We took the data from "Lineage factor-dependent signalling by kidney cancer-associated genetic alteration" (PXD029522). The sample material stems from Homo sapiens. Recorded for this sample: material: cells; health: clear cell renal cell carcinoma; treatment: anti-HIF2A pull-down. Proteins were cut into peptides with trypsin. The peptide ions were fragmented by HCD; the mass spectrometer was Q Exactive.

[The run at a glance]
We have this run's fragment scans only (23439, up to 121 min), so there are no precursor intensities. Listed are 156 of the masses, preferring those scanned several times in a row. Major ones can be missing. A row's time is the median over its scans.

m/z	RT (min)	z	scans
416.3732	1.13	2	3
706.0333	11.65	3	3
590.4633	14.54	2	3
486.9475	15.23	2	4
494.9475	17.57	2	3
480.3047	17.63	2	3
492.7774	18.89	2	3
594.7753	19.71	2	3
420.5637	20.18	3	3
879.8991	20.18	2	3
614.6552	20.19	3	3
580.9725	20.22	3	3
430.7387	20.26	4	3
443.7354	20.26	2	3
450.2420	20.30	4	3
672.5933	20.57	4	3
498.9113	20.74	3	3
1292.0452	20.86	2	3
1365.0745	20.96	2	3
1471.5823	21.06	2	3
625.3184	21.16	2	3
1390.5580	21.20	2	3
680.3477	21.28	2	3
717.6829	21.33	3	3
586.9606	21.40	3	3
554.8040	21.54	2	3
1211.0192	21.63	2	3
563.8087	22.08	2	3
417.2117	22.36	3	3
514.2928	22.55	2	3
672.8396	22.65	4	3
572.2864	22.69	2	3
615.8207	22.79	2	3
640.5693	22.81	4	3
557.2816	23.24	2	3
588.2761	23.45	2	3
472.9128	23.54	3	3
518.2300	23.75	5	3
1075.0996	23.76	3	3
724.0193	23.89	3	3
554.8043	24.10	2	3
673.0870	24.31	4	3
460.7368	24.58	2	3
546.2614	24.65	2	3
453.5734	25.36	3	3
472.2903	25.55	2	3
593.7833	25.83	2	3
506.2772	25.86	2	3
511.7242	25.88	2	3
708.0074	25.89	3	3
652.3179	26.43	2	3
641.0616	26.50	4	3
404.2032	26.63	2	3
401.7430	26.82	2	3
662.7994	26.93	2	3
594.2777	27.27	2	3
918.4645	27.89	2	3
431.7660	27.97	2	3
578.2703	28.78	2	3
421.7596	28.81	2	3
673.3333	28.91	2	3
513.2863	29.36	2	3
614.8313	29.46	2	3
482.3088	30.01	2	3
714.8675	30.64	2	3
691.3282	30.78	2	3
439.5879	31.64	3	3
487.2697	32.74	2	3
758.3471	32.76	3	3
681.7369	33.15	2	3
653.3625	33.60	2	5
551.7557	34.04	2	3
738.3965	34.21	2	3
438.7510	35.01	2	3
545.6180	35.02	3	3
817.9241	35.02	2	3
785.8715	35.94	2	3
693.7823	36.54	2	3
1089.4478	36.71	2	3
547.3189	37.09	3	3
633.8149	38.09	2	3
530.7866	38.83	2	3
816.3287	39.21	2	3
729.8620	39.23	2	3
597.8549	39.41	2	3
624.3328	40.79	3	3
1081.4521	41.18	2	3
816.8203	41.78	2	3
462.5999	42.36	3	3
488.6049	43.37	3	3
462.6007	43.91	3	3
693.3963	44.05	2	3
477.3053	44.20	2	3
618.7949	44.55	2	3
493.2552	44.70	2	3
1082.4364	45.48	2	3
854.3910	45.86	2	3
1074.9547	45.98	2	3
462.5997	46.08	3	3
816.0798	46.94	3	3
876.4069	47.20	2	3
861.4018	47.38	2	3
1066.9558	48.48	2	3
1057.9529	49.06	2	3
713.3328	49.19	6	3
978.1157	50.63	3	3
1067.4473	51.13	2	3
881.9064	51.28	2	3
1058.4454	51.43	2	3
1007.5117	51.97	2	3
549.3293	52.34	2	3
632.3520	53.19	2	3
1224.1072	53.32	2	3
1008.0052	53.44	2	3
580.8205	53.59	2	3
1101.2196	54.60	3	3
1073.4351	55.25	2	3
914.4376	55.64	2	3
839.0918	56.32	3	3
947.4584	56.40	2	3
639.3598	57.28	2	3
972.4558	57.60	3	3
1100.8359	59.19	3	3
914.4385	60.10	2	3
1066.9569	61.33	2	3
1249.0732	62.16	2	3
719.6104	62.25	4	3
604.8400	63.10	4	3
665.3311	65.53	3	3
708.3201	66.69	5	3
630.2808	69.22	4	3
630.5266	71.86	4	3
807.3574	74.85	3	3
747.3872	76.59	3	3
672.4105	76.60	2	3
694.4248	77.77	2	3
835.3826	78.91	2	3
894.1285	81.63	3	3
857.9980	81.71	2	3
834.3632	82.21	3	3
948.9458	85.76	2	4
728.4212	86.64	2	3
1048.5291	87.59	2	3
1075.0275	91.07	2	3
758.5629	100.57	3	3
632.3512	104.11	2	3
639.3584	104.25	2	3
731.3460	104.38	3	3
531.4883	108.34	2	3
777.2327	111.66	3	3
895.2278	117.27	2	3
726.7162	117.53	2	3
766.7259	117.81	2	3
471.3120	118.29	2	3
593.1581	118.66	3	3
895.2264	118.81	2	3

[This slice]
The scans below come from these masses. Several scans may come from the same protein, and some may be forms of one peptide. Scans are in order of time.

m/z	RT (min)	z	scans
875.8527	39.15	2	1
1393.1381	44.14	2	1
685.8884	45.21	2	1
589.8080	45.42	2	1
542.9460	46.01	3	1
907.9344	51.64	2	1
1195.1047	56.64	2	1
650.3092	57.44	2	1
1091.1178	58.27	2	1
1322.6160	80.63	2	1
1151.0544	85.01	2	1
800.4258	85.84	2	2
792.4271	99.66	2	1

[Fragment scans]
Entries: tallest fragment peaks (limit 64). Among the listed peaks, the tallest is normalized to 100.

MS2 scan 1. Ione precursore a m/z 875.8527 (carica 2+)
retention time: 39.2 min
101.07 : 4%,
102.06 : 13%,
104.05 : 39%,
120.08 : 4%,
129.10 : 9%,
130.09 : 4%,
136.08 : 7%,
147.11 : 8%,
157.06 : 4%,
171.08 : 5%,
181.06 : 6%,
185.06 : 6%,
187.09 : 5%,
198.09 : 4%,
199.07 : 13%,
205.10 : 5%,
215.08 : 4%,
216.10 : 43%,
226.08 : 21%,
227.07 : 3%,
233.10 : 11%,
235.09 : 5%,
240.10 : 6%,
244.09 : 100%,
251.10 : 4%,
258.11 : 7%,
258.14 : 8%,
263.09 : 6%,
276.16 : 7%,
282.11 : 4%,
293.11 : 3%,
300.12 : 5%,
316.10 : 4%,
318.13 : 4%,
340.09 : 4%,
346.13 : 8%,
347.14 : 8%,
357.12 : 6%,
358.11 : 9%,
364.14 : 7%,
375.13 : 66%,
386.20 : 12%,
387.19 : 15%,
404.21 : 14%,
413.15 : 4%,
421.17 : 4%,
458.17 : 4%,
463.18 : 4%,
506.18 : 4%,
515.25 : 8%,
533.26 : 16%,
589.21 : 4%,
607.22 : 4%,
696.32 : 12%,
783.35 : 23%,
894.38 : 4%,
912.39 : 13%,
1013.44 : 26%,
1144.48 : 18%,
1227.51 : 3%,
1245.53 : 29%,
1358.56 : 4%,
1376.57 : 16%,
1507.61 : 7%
Peak assignments: 147.11 -> y1 +K, 276.16 -> y2 +E, 404.21 -> y3 +Q, 533.26 -> y4 +E, 696.32 -> y5 +Y, 783.35 -> y6 +S, 912.39 -> y7 +E, 1013.44 -> y8 +T, 1144.48 -> y9 +M, 1245.53 -> y10 +T, 1376.57 -> y11 +M, 1507.61 -> y12 +M, 244.09 -> b2 +NE, 375.13 -> b3 +M, 506.18 -> b4 +M, 607.22 -> b5 +T, 129.10 -> y1-H2O, 130.09 -> y1-NH3, 258.14 -> y2-H2O, 386.20 -> y3-H2O, 387.19 -> y3-NH3, 515.25 -> y4-H2O, 894.38 -> y7-H2O, 1227.51 -> y10-H2O, 1358.56 -> y11-H2O, 226.08 -> b2-H2O, 227.07 -> b2-NH3, 357.12 -> b3-H2O, 358.11 -> b3-NH3, 589.21 -> b5-H2O, 216.10 -> a2, 347.14 -> a3, 205.10 -> internal MT-CO, 215.08 -> internal MT-H2O, 233.10 -> internal MT, 235.09 -> internal MM-CO, 240.10 -> internal EQ-H2O, 251.10 -> internal SY, 258.11 -> internal EQ, 263.09 -> internal MM, 293.11 -> internal YE, 300.12 -> internal TES-H2O, 318.13 -> internal TES, 346.13 -> internal MMT-H2O, 364.14 -> internal MMT, 421.17 -> internal YEQ, 463.18 -> internal TMTE, 101.07 -> immonium Q, 102.06 -> immonium E, 104.05 -> immonium M, 136.08 -> immonium Y
Possible sequences: {"NEMMTMTESYEQEK": "99%"}

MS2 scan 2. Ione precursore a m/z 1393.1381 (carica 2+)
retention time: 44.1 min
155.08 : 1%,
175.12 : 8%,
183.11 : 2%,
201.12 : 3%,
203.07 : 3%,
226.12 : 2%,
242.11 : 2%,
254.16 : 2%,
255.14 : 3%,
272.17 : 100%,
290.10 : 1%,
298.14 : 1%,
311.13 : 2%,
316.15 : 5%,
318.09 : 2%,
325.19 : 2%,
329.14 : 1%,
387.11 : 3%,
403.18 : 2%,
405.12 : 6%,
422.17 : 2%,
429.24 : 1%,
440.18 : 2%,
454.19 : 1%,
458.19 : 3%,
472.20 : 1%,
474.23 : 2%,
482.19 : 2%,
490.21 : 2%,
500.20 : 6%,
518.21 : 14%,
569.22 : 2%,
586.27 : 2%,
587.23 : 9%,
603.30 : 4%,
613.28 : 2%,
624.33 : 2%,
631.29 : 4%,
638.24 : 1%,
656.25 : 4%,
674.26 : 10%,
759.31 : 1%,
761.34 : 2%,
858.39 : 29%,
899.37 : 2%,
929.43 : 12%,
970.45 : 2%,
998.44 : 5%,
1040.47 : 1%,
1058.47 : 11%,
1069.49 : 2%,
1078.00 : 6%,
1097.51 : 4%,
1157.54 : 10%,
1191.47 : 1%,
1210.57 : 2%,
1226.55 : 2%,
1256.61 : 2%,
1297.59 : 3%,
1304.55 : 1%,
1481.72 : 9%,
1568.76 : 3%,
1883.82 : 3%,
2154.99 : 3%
Peak assignments: 175.12 -> y1 +R, 272.17 -> y2 +P, 474.23 -> y4 +SD, 761.34 -> y7 +GTE, 858.39 -> y8 +P, 929.43 -> y9 +A, 1058.47 -> y10 +E, 1157.54 -> y11 +V, 1256.61 -> y12 +V, 1481.72 -> y14 +PQ, 1568.76 -> y15 +S, 2154.99 -> y21, 1078.00 -> y21(2+), 201.12 -> b2 +LS, 316.15 -> b3 +D, 403.18 -> b4 +S, 518.21 -> b5 +D, 631.29 -> b6 +I, 1304.55 -> b13, 254.16 -> y2-H2O, 255.14 -> y2-NH3, 1040.47 -> y10-H2O, 1226.55 -> y24-H2O(2+), 183.11 -> b2-H2O, 298.14 -> b3-H2O, 500.20 -> b5-H2O, 613.28 -> b6-H2O, 490.21 -> a5, 603.30 -> a6, 155.08 -> internal PG, 203.07 -> internal SD, 226.12 -> internal PQ, 242.11 -> internal PGS, 290.10 -> internal SDS, 318.09 -> internal DSD, 325.19 -> internal PQV, 329.14 -> internal PGSS, 405.12 -> internal SDSD, 458.19 -> internal PGSSE, 472.20 -> internal PGTES, 587.23 -> internal PGSSEE, 624.33 -> internal PQVVEA
Possible sequences: {"LSDSDIPGSSEESPQVVEAPGTESDPR": "99%"}

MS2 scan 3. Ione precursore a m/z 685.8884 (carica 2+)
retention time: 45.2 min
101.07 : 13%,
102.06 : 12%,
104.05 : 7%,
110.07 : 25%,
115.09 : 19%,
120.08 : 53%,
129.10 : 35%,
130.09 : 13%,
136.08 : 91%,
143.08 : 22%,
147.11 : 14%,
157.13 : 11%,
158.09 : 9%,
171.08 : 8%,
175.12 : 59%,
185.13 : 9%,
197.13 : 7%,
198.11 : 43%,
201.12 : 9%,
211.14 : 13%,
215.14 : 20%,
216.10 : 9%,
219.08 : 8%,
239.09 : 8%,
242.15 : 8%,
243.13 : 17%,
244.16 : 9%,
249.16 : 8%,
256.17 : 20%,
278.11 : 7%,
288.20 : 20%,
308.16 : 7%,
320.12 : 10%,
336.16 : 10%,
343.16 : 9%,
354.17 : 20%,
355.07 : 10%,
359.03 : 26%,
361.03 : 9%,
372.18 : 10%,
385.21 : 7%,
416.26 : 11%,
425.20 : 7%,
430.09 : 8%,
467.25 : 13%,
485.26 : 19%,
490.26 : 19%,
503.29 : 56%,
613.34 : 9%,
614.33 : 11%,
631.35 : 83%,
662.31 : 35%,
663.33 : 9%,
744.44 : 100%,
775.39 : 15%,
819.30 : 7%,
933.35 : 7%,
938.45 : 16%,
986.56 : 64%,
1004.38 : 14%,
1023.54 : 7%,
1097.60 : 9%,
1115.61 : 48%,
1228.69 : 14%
Peak assignments: 175.12 -> y1 +R, 288.20 -> y2 +L, 416.26 -> y3 +Q, 503.29 -> y4 +S, 631.35 -> y5 +Q, 744.44 -> y6 +L, 986.56 -> y7 +K(+114.03), 1115.61 -> y8 +E, 1228.69 -> y9 +L, 143.08 -> b2 +AA, 256.17 -> b3 +L, 385.21 -> b4 +E, 158.09 -> y1-NH3, 613.34 -> y5-H2O, 614.33 -> y5-NH3, 1097.60 -> y8-H2O, 115.09 -> a2, 157.13 -> internal AL-CO, 185.13 -> internal AL, 215.14 -> internal LE-CO, 216.10 -> internal QS, 242.15 -> internal LQ, 243.13 -> internal LE, 354.17 -> internal EK(+114.03)-H2O, 372.18 -> internal EK(+114.03), 467.25 -> internal LEK(+114.03)-H2O, 485.26 -> internal LEK(+114.03), 101.07 -> immonium Q, 102.06 -> immonium E
Possible sequences: {"AALEK(+114.03)LQSQLR": "90%"}

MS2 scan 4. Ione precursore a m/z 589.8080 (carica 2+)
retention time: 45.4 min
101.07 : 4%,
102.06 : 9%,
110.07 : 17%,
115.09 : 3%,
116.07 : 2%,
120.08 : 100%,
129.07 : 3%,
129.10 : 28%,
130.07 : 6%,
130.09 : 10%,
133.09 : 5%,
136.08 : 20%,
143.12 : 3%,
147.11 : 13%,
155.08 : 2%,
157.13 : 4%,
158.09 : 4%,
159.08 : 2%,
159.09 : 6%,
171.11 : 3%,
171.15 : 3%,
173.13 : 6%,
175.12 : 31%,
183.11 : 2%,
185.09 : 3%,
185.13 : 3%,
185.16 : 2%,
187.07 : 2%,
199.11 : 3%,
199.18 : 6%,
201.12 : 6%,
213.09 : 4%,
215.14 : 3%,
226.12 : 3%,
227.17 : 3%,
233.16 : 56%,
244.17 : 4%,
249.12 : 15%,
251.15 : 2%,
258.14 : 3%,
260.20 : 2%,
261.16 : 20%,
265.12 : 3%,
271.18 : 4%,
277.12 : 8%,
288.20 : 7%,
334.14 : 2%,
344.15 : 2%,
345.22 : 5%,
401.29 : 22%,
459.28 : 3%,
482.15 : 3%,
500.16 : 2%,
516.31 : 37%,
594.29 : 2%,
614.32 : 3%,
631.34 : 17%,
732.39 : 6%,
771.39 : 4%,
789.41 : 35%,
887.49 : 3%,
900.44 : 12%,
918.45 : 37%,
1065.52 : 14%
Peak assignments: 175.12 -> y1 +R, 288.20 -> y2 +L, 401.29 -> y3 +I, 516.31 -> y4 +D, 631.34 -> y5 +N(+0.98), 732.39 -> y6 +T, 789.41 -> y7 +G, 918.45 -> y8 +E, 1065.52 -> y9 +F, 261.16 -> b2 +IF, 158.09 -> y1-NH3, 271.18 -> y2-NH3, 614.32 -> y5-NH3, 771.39 -> y7-H2O, 900.44 -> y8-H2O, 233.16 -> a2, 159.08 -> internal GT, 187.07 -> internal EG, 199.18 -> internal IL-CO, 227.17 -> internal IL, 249.12 -> internal FE-CO, 277.12 -> internal FE, 334.14 -> internal FEG, 344.15 -> internal N(+0.98)DI, 102.06 -> immonium E, 120.08 -> immonium F
Possible sequences: {"IFEGTN(+0.98)DILR": "99%"}

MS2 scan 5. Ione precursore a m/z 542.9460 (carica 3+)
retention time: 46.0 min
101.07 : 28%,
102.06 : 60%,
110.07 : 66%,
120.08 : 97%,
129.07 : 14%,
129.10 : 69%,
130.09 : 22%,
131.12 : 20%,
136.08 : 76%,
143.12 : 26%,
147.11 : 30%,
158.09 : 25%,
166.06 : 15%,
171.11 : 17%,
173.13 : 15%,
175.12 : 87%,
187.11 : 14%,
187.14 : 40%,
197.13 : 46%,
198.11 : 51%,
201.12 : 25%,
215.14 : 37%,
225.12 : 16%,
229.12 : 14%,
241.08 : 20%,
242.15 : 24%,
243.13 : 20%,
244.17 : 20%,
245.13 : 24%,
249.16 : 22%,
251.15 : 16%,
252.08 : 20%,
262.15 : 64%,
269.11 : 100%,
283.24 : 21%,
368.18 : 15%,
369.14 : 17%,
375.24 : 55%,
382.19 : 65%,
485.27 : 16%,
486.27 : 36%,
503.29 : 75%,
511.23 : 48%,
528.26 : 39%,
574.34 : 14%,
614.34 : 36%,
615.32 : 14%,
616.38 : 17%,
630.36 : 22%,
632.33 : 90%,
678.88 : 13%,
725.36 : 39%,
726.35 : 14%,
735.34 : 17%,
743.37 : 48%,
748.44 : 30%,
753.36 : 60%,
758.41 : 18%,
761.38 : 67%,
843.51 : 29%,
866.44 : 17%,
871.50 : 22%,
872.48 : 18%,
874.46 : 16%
Peak assignments: 175.12 -> y1 +R, 262.15 -> y2 +S, 375.24 -> y3 +L, 503.29 -> y4 +Q, 632.33 -> y5 +E, 761.38 -> y6 +E, 874.46 -> y7 +L, 269.11 -> b2 +MH, 382.19 -> b3 +L, 511.23 -> b4 +E, 753.36 -> b5 +K(+114.03), 866.44 -> b6 +L, 158.09 -> y1-NH3, 245.13 -> y2-NH3, 486.27 -> y4-NH3, 743.37 -> y6-H2O, 368.18 -> b5-H2O(2+), 725.36 -> a5, 173.13 -> internal LS-CO, 201.12 -> internal LS, 215.14 -> internal LE-CO, 225.12 -> internal LE-H2O, 242.15 -> internal QL, 243.13 -> internal LE, 251.15 -> internal HL, 101.07 -> immonium Q, 102.06 -> immonium E, 110.07 -> immonium H
Possible sequences: {"MHLEK(+114.03)LEEQLSR": "90%"}

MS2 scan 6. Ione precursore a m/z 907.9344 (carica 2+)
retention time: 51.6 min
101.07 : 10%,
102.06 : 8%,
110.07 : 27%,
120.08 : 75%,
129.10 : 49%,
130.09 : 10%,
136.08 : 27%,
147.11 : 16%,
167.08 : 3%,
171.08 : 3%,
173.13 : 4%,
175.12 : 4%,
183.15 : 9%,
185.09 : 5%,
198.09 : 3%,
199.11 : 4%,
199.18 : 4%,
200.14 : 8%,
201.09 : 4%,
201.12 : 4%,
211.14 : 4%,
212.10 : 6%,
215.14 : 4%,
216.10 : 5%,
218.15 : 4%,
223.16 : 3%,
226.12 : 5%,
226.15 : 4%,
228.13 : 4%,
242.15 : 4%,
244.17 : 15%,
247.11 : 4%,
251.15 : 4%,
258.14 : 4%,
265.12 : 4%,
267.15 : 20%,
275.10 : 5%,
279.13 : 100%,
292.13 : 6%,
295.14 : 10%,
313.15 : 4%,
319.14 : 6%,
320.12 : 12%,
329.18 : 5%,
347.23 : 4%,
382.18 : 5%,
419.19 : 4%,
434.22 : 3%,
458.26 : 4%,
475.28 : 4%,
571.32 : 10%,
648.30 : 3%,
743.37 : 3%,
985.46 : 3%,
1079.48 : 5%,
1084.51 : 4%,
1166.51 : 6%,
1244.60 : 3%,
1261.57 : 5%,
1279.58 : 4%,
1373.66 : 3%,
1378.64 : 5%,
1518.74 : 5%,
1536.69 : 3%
Peak assignments: 279.13 -> y2 +PY, 295.14 -> b2 +FF, 382.18 -> b3 +S, 1079.48 -> b10, 1166.51 -> b11 +S, 1279.58 -> b12 +L, 419.19 -> y4-H2O, 1261.57 -> b12-H2O, 267.15 -> a2, 173.13 -> internal SL-CO, 199.11 -> internal TP, 201.12 -> internal SL, 258.14 -> internal VGT, 102.06 -> immonium E, 110.07 -> immonium H, 120.08 -> immonium F, 136.08 -> immonium Y
Possible sequences: {"FFSSETTAAHSLVGTPY": "80%"}

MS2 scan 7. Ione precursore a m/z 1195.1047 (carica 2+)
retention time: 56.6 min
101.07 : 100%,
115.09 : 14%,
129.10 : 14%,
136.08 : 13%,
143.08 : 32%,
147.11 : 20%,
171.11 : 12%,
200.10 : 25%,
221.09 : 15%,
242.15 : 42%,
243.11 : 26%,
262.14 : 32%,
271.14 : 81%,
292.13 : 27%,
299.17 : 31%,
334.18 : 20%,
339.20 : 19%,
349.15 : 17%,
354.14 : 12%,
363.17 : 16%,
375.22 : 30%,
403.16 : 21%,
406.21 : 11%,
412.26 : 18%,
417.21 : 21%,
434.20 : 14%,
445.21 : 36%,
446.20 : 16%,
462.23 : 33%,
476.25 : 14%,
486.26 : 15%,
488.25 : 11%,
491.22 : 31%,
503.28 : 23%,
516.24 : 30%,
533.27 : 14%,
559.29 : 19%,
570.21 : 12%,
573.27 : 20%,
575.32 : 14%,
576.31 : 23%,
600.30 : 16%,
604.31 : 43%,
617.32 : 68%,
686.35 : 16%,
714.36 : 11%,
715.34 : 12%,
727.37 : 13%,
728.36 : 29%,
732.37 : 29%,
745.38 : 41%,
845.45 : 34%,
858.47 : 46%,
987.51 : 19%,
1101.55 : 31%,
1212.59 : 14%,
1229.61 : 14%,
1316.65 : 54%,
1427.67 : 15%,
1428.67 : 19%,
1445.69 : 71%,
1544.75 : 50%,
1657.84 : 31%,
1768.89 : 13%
Peak assignments: 147.11 -> y1 +K, 262.14 -> y2 +D, 375.22 -> y3 +L, 503.28 -> y4 +Q, 617.32 -> y5 +N, 745.38 -> y6 +Q, 858.47 -> y7 +L, 987.51 -> y8 +E, 1101.55 -> y9 +N, 1229.61 -> y10 +Q, 1316.65 -> y11 +S, 1445.69 -> y12 +E, 1544.75 -> y13 +V, 1657.84 -> y14 +L, 143.08 -> b2 +AA, 271.14 -> b3 +Q, 491.22 -> b5 +YG, 604.31 -> b6 +L, 732.37 -> b7 +Q, 845.45 -> b8 +L, 129.10 -> y1-H2O, 486.26 -> y4-NH3, 600.30 -> y5-NH3, 727.37 -> y6-H2O, 728.36 -> y6-NH3, 1212.59 -> y10-NH3, 1427.67 -> y12-H2O, 1428.67 -> y12-NH3, 714.36 -> b7-H2O, 715.34 -> b7-NH3, 115.09 -> a2, 576.31 -> a6, 171.11 -> internal GL, 200.10 -> internal AQ, 221.09 -> internal YG, 242.15 -> internal LQ, 243.11 -> internal QN, 292.13 -> internal QY, 299.17 -> internal GLQ, 334.18 -> internal YGL, 349.15 -> internal QYG, 363.17 -> internal AQY, 412.26 -> internal GLQL, 462.23 -> internal QYGL, 101.07 -> immonium Q, 136.08 -> immonium Y
Possible sequences: {"AAQYGLQLVESQNELQNQLDK": "99%"}

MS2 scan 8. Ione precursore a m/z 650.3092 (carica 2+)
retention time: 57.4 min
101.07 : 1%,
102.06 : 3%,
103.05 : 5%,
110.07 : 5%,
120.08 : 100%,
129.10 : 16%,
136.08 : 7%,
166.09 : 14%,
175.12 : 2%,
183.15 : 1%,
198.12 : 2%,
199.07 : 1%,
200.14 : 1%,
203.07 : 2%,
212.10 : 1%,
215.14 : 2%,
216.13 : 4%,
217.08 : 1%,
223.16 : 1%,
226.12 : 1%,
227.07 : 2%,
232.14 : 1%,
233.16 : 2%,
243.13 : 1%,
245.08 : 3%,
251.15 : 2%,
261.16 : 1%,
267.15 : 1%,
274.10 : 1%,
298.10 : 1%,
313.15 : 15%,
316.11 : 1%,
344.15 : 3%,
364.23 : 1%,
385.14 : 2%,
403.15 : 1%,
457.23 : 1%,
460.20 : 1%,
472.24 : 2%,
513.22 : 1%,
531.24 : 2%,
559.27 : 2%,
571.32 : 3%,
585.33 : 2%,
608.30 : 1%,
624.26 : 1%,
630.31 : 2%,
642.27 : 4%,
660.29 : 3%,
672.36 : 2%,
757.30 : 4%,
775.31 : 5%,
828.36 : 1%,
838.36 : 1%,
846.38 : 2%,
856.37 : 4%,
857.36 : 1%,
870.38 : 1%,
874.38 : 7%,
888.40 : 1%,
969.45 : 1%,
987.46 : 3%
Peak assignments: 166.09 -> y1 +F, 313.15 -> y2 +F, 245.08 -> b2 +ED, 316.11 -> b3 +A, 403.15 -> b4 +S, 531.24 -> b5 +K, 660.29 -> b6 +E, 775.31 -> b7 +D, 874.38 -> b8 +V, 987.46 -> b9 +I, 227.07 -> b2-H2O, 298.10 -> b3-H2O, 385.14 -> b4-H2O, 642.27 -> b6-H2O, 757.30 -> b7-H2O, 856.37 -> b8-H2O, 857.36 -> b8-NH3, 969.45 -> b9-H2O, 102.06 -> a1, 217.08 -> a2, 846.38 -> a8, 198.12 -> internal SK-H2O, 216.13 -> internal SK, 233.16 -> internal IF-CO, 261.16 -> internal IF, 274.10 -> internal DAS, 344.15 -> internal EDV, 457.23 -> internal EDVI, 460.20 -> internal SKED, 472.24 -> internal KEDV, 120.08 -> immonium F
Possible sequences: {"EDASKEDVIFF": "99%"}

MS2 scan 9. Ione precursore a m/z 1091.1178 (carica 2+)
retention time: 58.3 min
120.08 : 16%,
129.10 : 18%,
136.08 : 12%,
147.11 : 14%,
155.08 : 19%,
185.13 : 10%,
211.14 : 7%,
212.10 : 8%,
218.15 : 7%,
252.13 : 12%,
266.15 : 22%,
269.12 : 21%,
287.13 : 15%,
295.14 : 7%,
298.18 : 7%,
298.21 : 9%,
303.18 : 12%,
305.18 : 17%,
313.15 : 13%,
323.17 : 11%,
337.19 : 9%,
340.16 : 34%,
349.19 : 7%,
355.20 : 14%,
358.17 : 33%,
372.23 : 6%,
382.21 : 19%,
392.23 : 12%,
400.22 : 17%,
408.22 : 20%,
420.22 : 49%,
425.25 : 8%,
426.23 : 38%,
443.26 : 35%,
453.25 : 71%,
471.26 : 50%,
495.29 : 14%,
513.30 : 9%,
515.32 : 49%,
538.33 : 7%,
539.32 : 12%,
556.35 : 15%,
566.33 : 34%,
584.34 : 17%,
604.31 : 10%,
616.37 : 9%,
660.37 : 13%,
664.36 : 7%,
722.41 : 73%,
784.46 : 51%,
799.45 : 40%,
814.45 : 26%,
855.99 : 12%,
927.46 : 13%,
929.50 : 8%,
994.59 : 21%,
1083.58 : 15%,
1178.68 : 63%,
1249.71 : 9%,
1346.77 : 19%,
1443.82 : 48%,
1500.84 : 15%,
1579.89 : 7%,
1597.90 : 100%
Peak assignments: 147.11 -> y1 +K, 218.15 -> y2 +A, 305.18 -> y3 +S, 515.32 -> y5 +PL, 616.37 -> y6 +T, 784.46 -> y8 +PA, 994.59 -> y10 +PL, 1178.68 -> y12 +PS, 1249.71 -> y13 +A, 1346.77 -> y14 +P, 1443.82 -> y15 +P, 722.41 -> y15(2+), 1500.84 -> y16 +G, 1597.90 -> y17 +P, 799.45 -> y17(2+), 855.99 -> y18(2+) +L, 287.13 -> b4, 358.17 -> b5 +A, 471.26 -> b6 +L, 584.34 -> b7 +L, 129.10 -> y1-H2O, 1579.89 -> y17-H2O, 269.12 -> b4-H2O, 340.16 -> b5-H2O, 453.25 -> b6-H2O, 566.33 -> b7-H2O, 443.26 -> a6, 556.35 -> a7, 155.08 -> internal PG, 185.13 -> internal AL, 211.14 -> internal LP, 252.13 -> internal PGP, 266.15 -> internal PPA, 298.18 -> internal SPL, 298.21 -> internal ALL, 323.17 -> internal GPPA, 349.19 -> internal PGPP, 420.22 -> internal PGPPA
Possible sequences: {"AGGTALLPGPPAPSPLPATPLSAK": "99%"}

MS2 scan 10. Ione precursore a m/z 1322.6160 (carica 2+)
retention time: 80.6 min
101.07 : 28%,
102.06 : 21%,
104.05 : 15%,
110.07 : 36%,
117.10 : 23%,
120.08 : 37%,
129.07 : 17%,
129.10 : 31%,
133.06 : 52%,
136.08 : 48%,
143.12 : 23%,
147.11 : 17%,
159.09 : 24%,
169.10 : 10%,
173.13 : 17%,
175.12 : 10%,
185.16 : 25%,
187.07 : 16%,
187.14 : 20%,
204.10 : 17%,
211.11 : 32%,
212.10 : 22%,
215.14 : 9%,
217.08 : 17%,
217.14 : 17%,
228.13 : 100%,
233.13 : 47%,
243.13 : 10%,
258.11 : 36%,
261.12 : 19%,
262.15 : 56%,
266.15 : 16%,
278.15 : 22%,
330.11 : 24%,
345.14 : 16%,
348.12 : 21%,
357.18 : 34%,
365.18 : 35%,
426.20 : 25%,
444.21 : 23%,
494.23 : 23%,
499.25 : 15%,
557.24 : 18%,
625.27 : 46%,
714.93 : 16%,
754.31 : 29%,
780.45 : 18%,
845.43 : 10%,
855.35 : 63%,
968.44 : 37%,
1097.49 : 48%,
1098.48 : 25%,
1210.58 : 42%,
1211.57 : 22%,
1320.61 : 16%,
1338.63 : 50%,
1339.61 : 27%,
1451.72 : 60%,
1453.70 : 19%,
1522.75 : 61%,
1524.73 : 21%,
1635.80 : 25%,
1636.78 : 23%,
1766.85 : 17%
Peak assignments: 147.11 -> y1 +K, 278.15 -> y2 +M, 365.18 -> y3 +S, 494.23 -> y4 +E, 625.27 -> y5 +M, 754.31 -> y6 +E, 855.35 -> y7 +T, 968.44 -> y8 +L, 1097.49 -> y9 +E, 1210.58 -> y10 +I, 1338.63 -> y11 +Q, 1451.72 -> y12 +L, 1522.75 -> y13 +A, 1635.80 -> y14 +L, 1766.85 -> y15 +M, 228.13 -> b2 +VQ, 357.18 -> b3 +E, 444.21 -> b4 +S, 129.10 -> y1-H2O, 261.12 -> y2-NH3, 1320.61 -> y11-H2O, 211.11 -> b2-NH3, 426.20 -> b4-H2O, 557.24 -> b5-H2O, 187.14 -> internal LT-CO, 215.14 -> internal LT, 217.08 -> internal ES, 243.13 -> internal IE, 258.11 -> internal QE, 330.11 -> internal ESM-H2O, 345.14 -> internal QES, 348.12 -> internal ESM, 101.07 -> immonium Q, 102.06 -> immonium E, 104.05 -> immonium M
Possible sequences: {"VQESMSSEMLALQIELTEMESMK": "99%"}

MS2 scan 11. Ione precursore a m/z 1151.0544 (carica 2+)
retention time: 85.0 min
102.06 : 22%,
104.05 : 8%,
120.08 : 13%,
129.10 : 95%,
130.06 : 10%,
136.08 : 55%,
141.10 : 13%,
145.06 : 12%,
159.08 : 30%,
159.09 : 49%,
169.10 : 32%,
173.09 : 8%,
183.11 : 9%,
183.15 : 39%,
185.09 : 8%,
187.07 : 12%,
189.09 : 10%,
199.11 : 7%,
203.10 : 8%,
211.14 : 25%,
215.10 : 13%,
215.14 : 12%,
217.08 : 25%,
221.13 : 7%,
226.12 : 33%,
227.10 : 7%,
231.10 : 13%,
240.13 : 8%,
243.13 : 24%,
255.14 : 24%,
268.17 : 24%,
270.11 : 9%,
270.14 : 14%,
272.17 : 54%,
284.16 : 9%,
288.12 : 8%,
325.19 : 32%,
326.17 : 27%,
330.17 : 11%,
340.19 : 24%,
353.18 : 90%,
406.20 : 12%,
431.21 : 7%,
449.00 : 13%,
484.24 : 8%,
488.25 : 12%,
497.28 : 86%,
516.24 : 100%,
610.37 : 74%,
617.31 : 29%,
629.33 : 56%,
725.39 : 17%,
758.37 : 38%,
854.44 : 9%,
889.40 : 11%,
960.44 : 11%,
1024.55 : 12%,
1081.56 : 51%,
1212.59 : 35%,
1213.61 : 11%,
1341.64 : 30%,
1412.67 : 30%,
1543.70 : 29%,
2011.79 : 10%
Peak assignments: 272.17 -> y2 +PR, 497.28 -> y4 +PQ, 610.37 -> y5 +L, 725.39 -> y6 +D, 854.44 -> y7 +E, 1024.55 -> y9 +GL, 1081.56 -> y10 +G, 1212.59 -> y11 +M, 1341.64 -> y12 +E, 1412.67 -> y13 +A, 1543.70 -> y14 +M, 353.18 -> b3 +(-17.03)-QQI, 516.24 -> b4 +Y, 629.33 -> b5 +L, 758.37 -> b6 +E, 889.40 -> b7 +M, 960.44 -> b8 +A, 255.14 -> y2-NH3, 325.19 -> a3, 488.25 -> a4, 183.15 -> internal LP-CO, 211.14 -> internal LP, 215.14 -> internal LE-CO, 226.12 -> internal PQ, 243.13 -> internal LE, 326.17 -> internal DLP, 406.20 -> internal YLE, 102.06 -> immonium E, 104.05 -> immonium M, 136.08 -> immonium Y
Possible sequences: {"(-17.03)-QQIYLEMAEMGGLEDLPQPR": "99%"}

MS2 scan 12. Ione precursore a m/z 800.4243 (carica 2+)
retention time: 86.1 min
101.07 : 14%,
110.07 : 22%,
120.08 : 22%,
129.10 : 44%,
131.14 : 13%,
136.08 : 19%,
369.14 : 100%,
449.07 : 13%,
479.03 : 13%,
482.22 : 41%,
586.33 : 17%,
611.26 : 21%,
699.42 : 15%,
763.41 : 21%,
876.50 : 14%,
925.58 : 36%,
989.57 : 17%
Peak assignments: 763.41 -> y6, 876.50 -> y7 +L, 989.57 -> y8 +L, 369.14 -> b3 +(-17.03)-QEQ, 482.22 -> b4 +L, 611.26 -> b5 +E, 586.33 -> y5-CH4SO, 925.58 -> y8-CH4SO, 101.07 -> immonium Q
Possible sequences: {"(-17.03)-QEQLELLITNLM(+15.99)R": "90%"}

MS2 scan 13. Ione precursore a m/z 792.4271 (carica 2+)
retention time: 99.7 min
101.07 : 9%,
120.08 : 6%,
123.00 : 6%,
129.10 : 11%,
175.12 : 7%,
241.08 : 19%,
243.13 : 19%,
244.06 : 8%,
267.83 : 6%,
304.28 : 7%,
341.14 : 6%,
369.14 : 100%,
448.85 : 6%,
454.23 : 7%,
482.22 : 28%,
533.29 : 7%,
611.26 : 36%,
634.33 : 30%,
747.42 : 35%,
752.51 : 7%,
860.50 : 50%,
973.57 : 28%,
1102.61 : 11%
Against scan 12, this peptide measures about 15.99 Da lighter. Recurring here: scan 12's b3, b4 and b5. Moved by the same mass: that scan's y6 to 747.42, y7 to 860.50, y8 to 973.57.
Peak assignments: 175.12 -> y1 +R, 533.29 -> y4 +NLM, 634.33 -> y5 +T, 747.42 -> y6 +I, 860.50 -> y7 +L, 973.57 -> y8 +L, 1102.61 -> y9 +E, 241.08 -> b2 +(-17.03)-QE, 369.14 -> b3 +Q, 482.22 -> b4 +L, 611.26 -> b5 +E, 341.14 -> a3, 454.23 -> a4, 243.13 -> internal LE, 101.07 -> immonium Q
Possible sequences: {"(-17.03)-QEQLELLITNLMR": "99%"}

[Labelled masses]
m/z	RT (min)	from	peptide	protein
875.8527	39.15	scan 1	NEMMTMTESYEQEK	SPDL1
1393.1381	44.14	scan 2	LSDSDIPGSSEESPQVVEAPGTESDPR	ARHGEF18
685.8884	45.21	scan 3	AALEK(+114.03)LQSQLR	ARHGEF18
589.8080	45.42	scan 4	IFEGTN(+0.98)DILR	ACADVL
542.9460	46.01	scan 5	MHLEK(+114.03)LEEQLSR	SPDL1
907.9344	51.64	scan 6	FFSSETTAAHSLVGTPY (uncertain)	NEK6, if the peptide is right
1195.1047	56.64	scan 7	AAQYGLQLVESQNELQNQLDK	SPDL1
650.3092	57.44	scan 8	EDASKEDVIFF	ARHGEF18
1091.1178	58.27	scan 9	AGGTALLPGPPAPSPLPATPLSAK	ARHGEF18
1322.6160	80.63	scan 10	VQESMSSEMLALQIELTEMESMK	SPDL1
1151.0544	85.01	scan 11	(-17.03)-QQIYLEMAEMGGLEDLPQPR	ARHGEF18
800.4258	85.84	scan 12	(-17.03)-QEQLELLITNLM(+15.99)R	SPDL1
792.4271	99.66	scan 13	(-17.03)-QEQLELLITNLMR	SPDL1

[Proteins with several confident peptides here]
- Scans 1, 5, 7, 10, 12 and 13: 5 peptides of Protein Spindly (SPDL1, Q96EA4). These scans cover residues 23-43, 46-59, 89-100, 155-177 and 191-203 of its 605 residues.
- Scans 2, 3, 8, 9 and 11: 5 peptides of Rho guanine nucleotide exchange factor 18 (ARHGEF18, Q6ZSZ5). These scans cover residues 835-854, 953-979, 1054-1064 and 1327-1361 of its 1361 residues.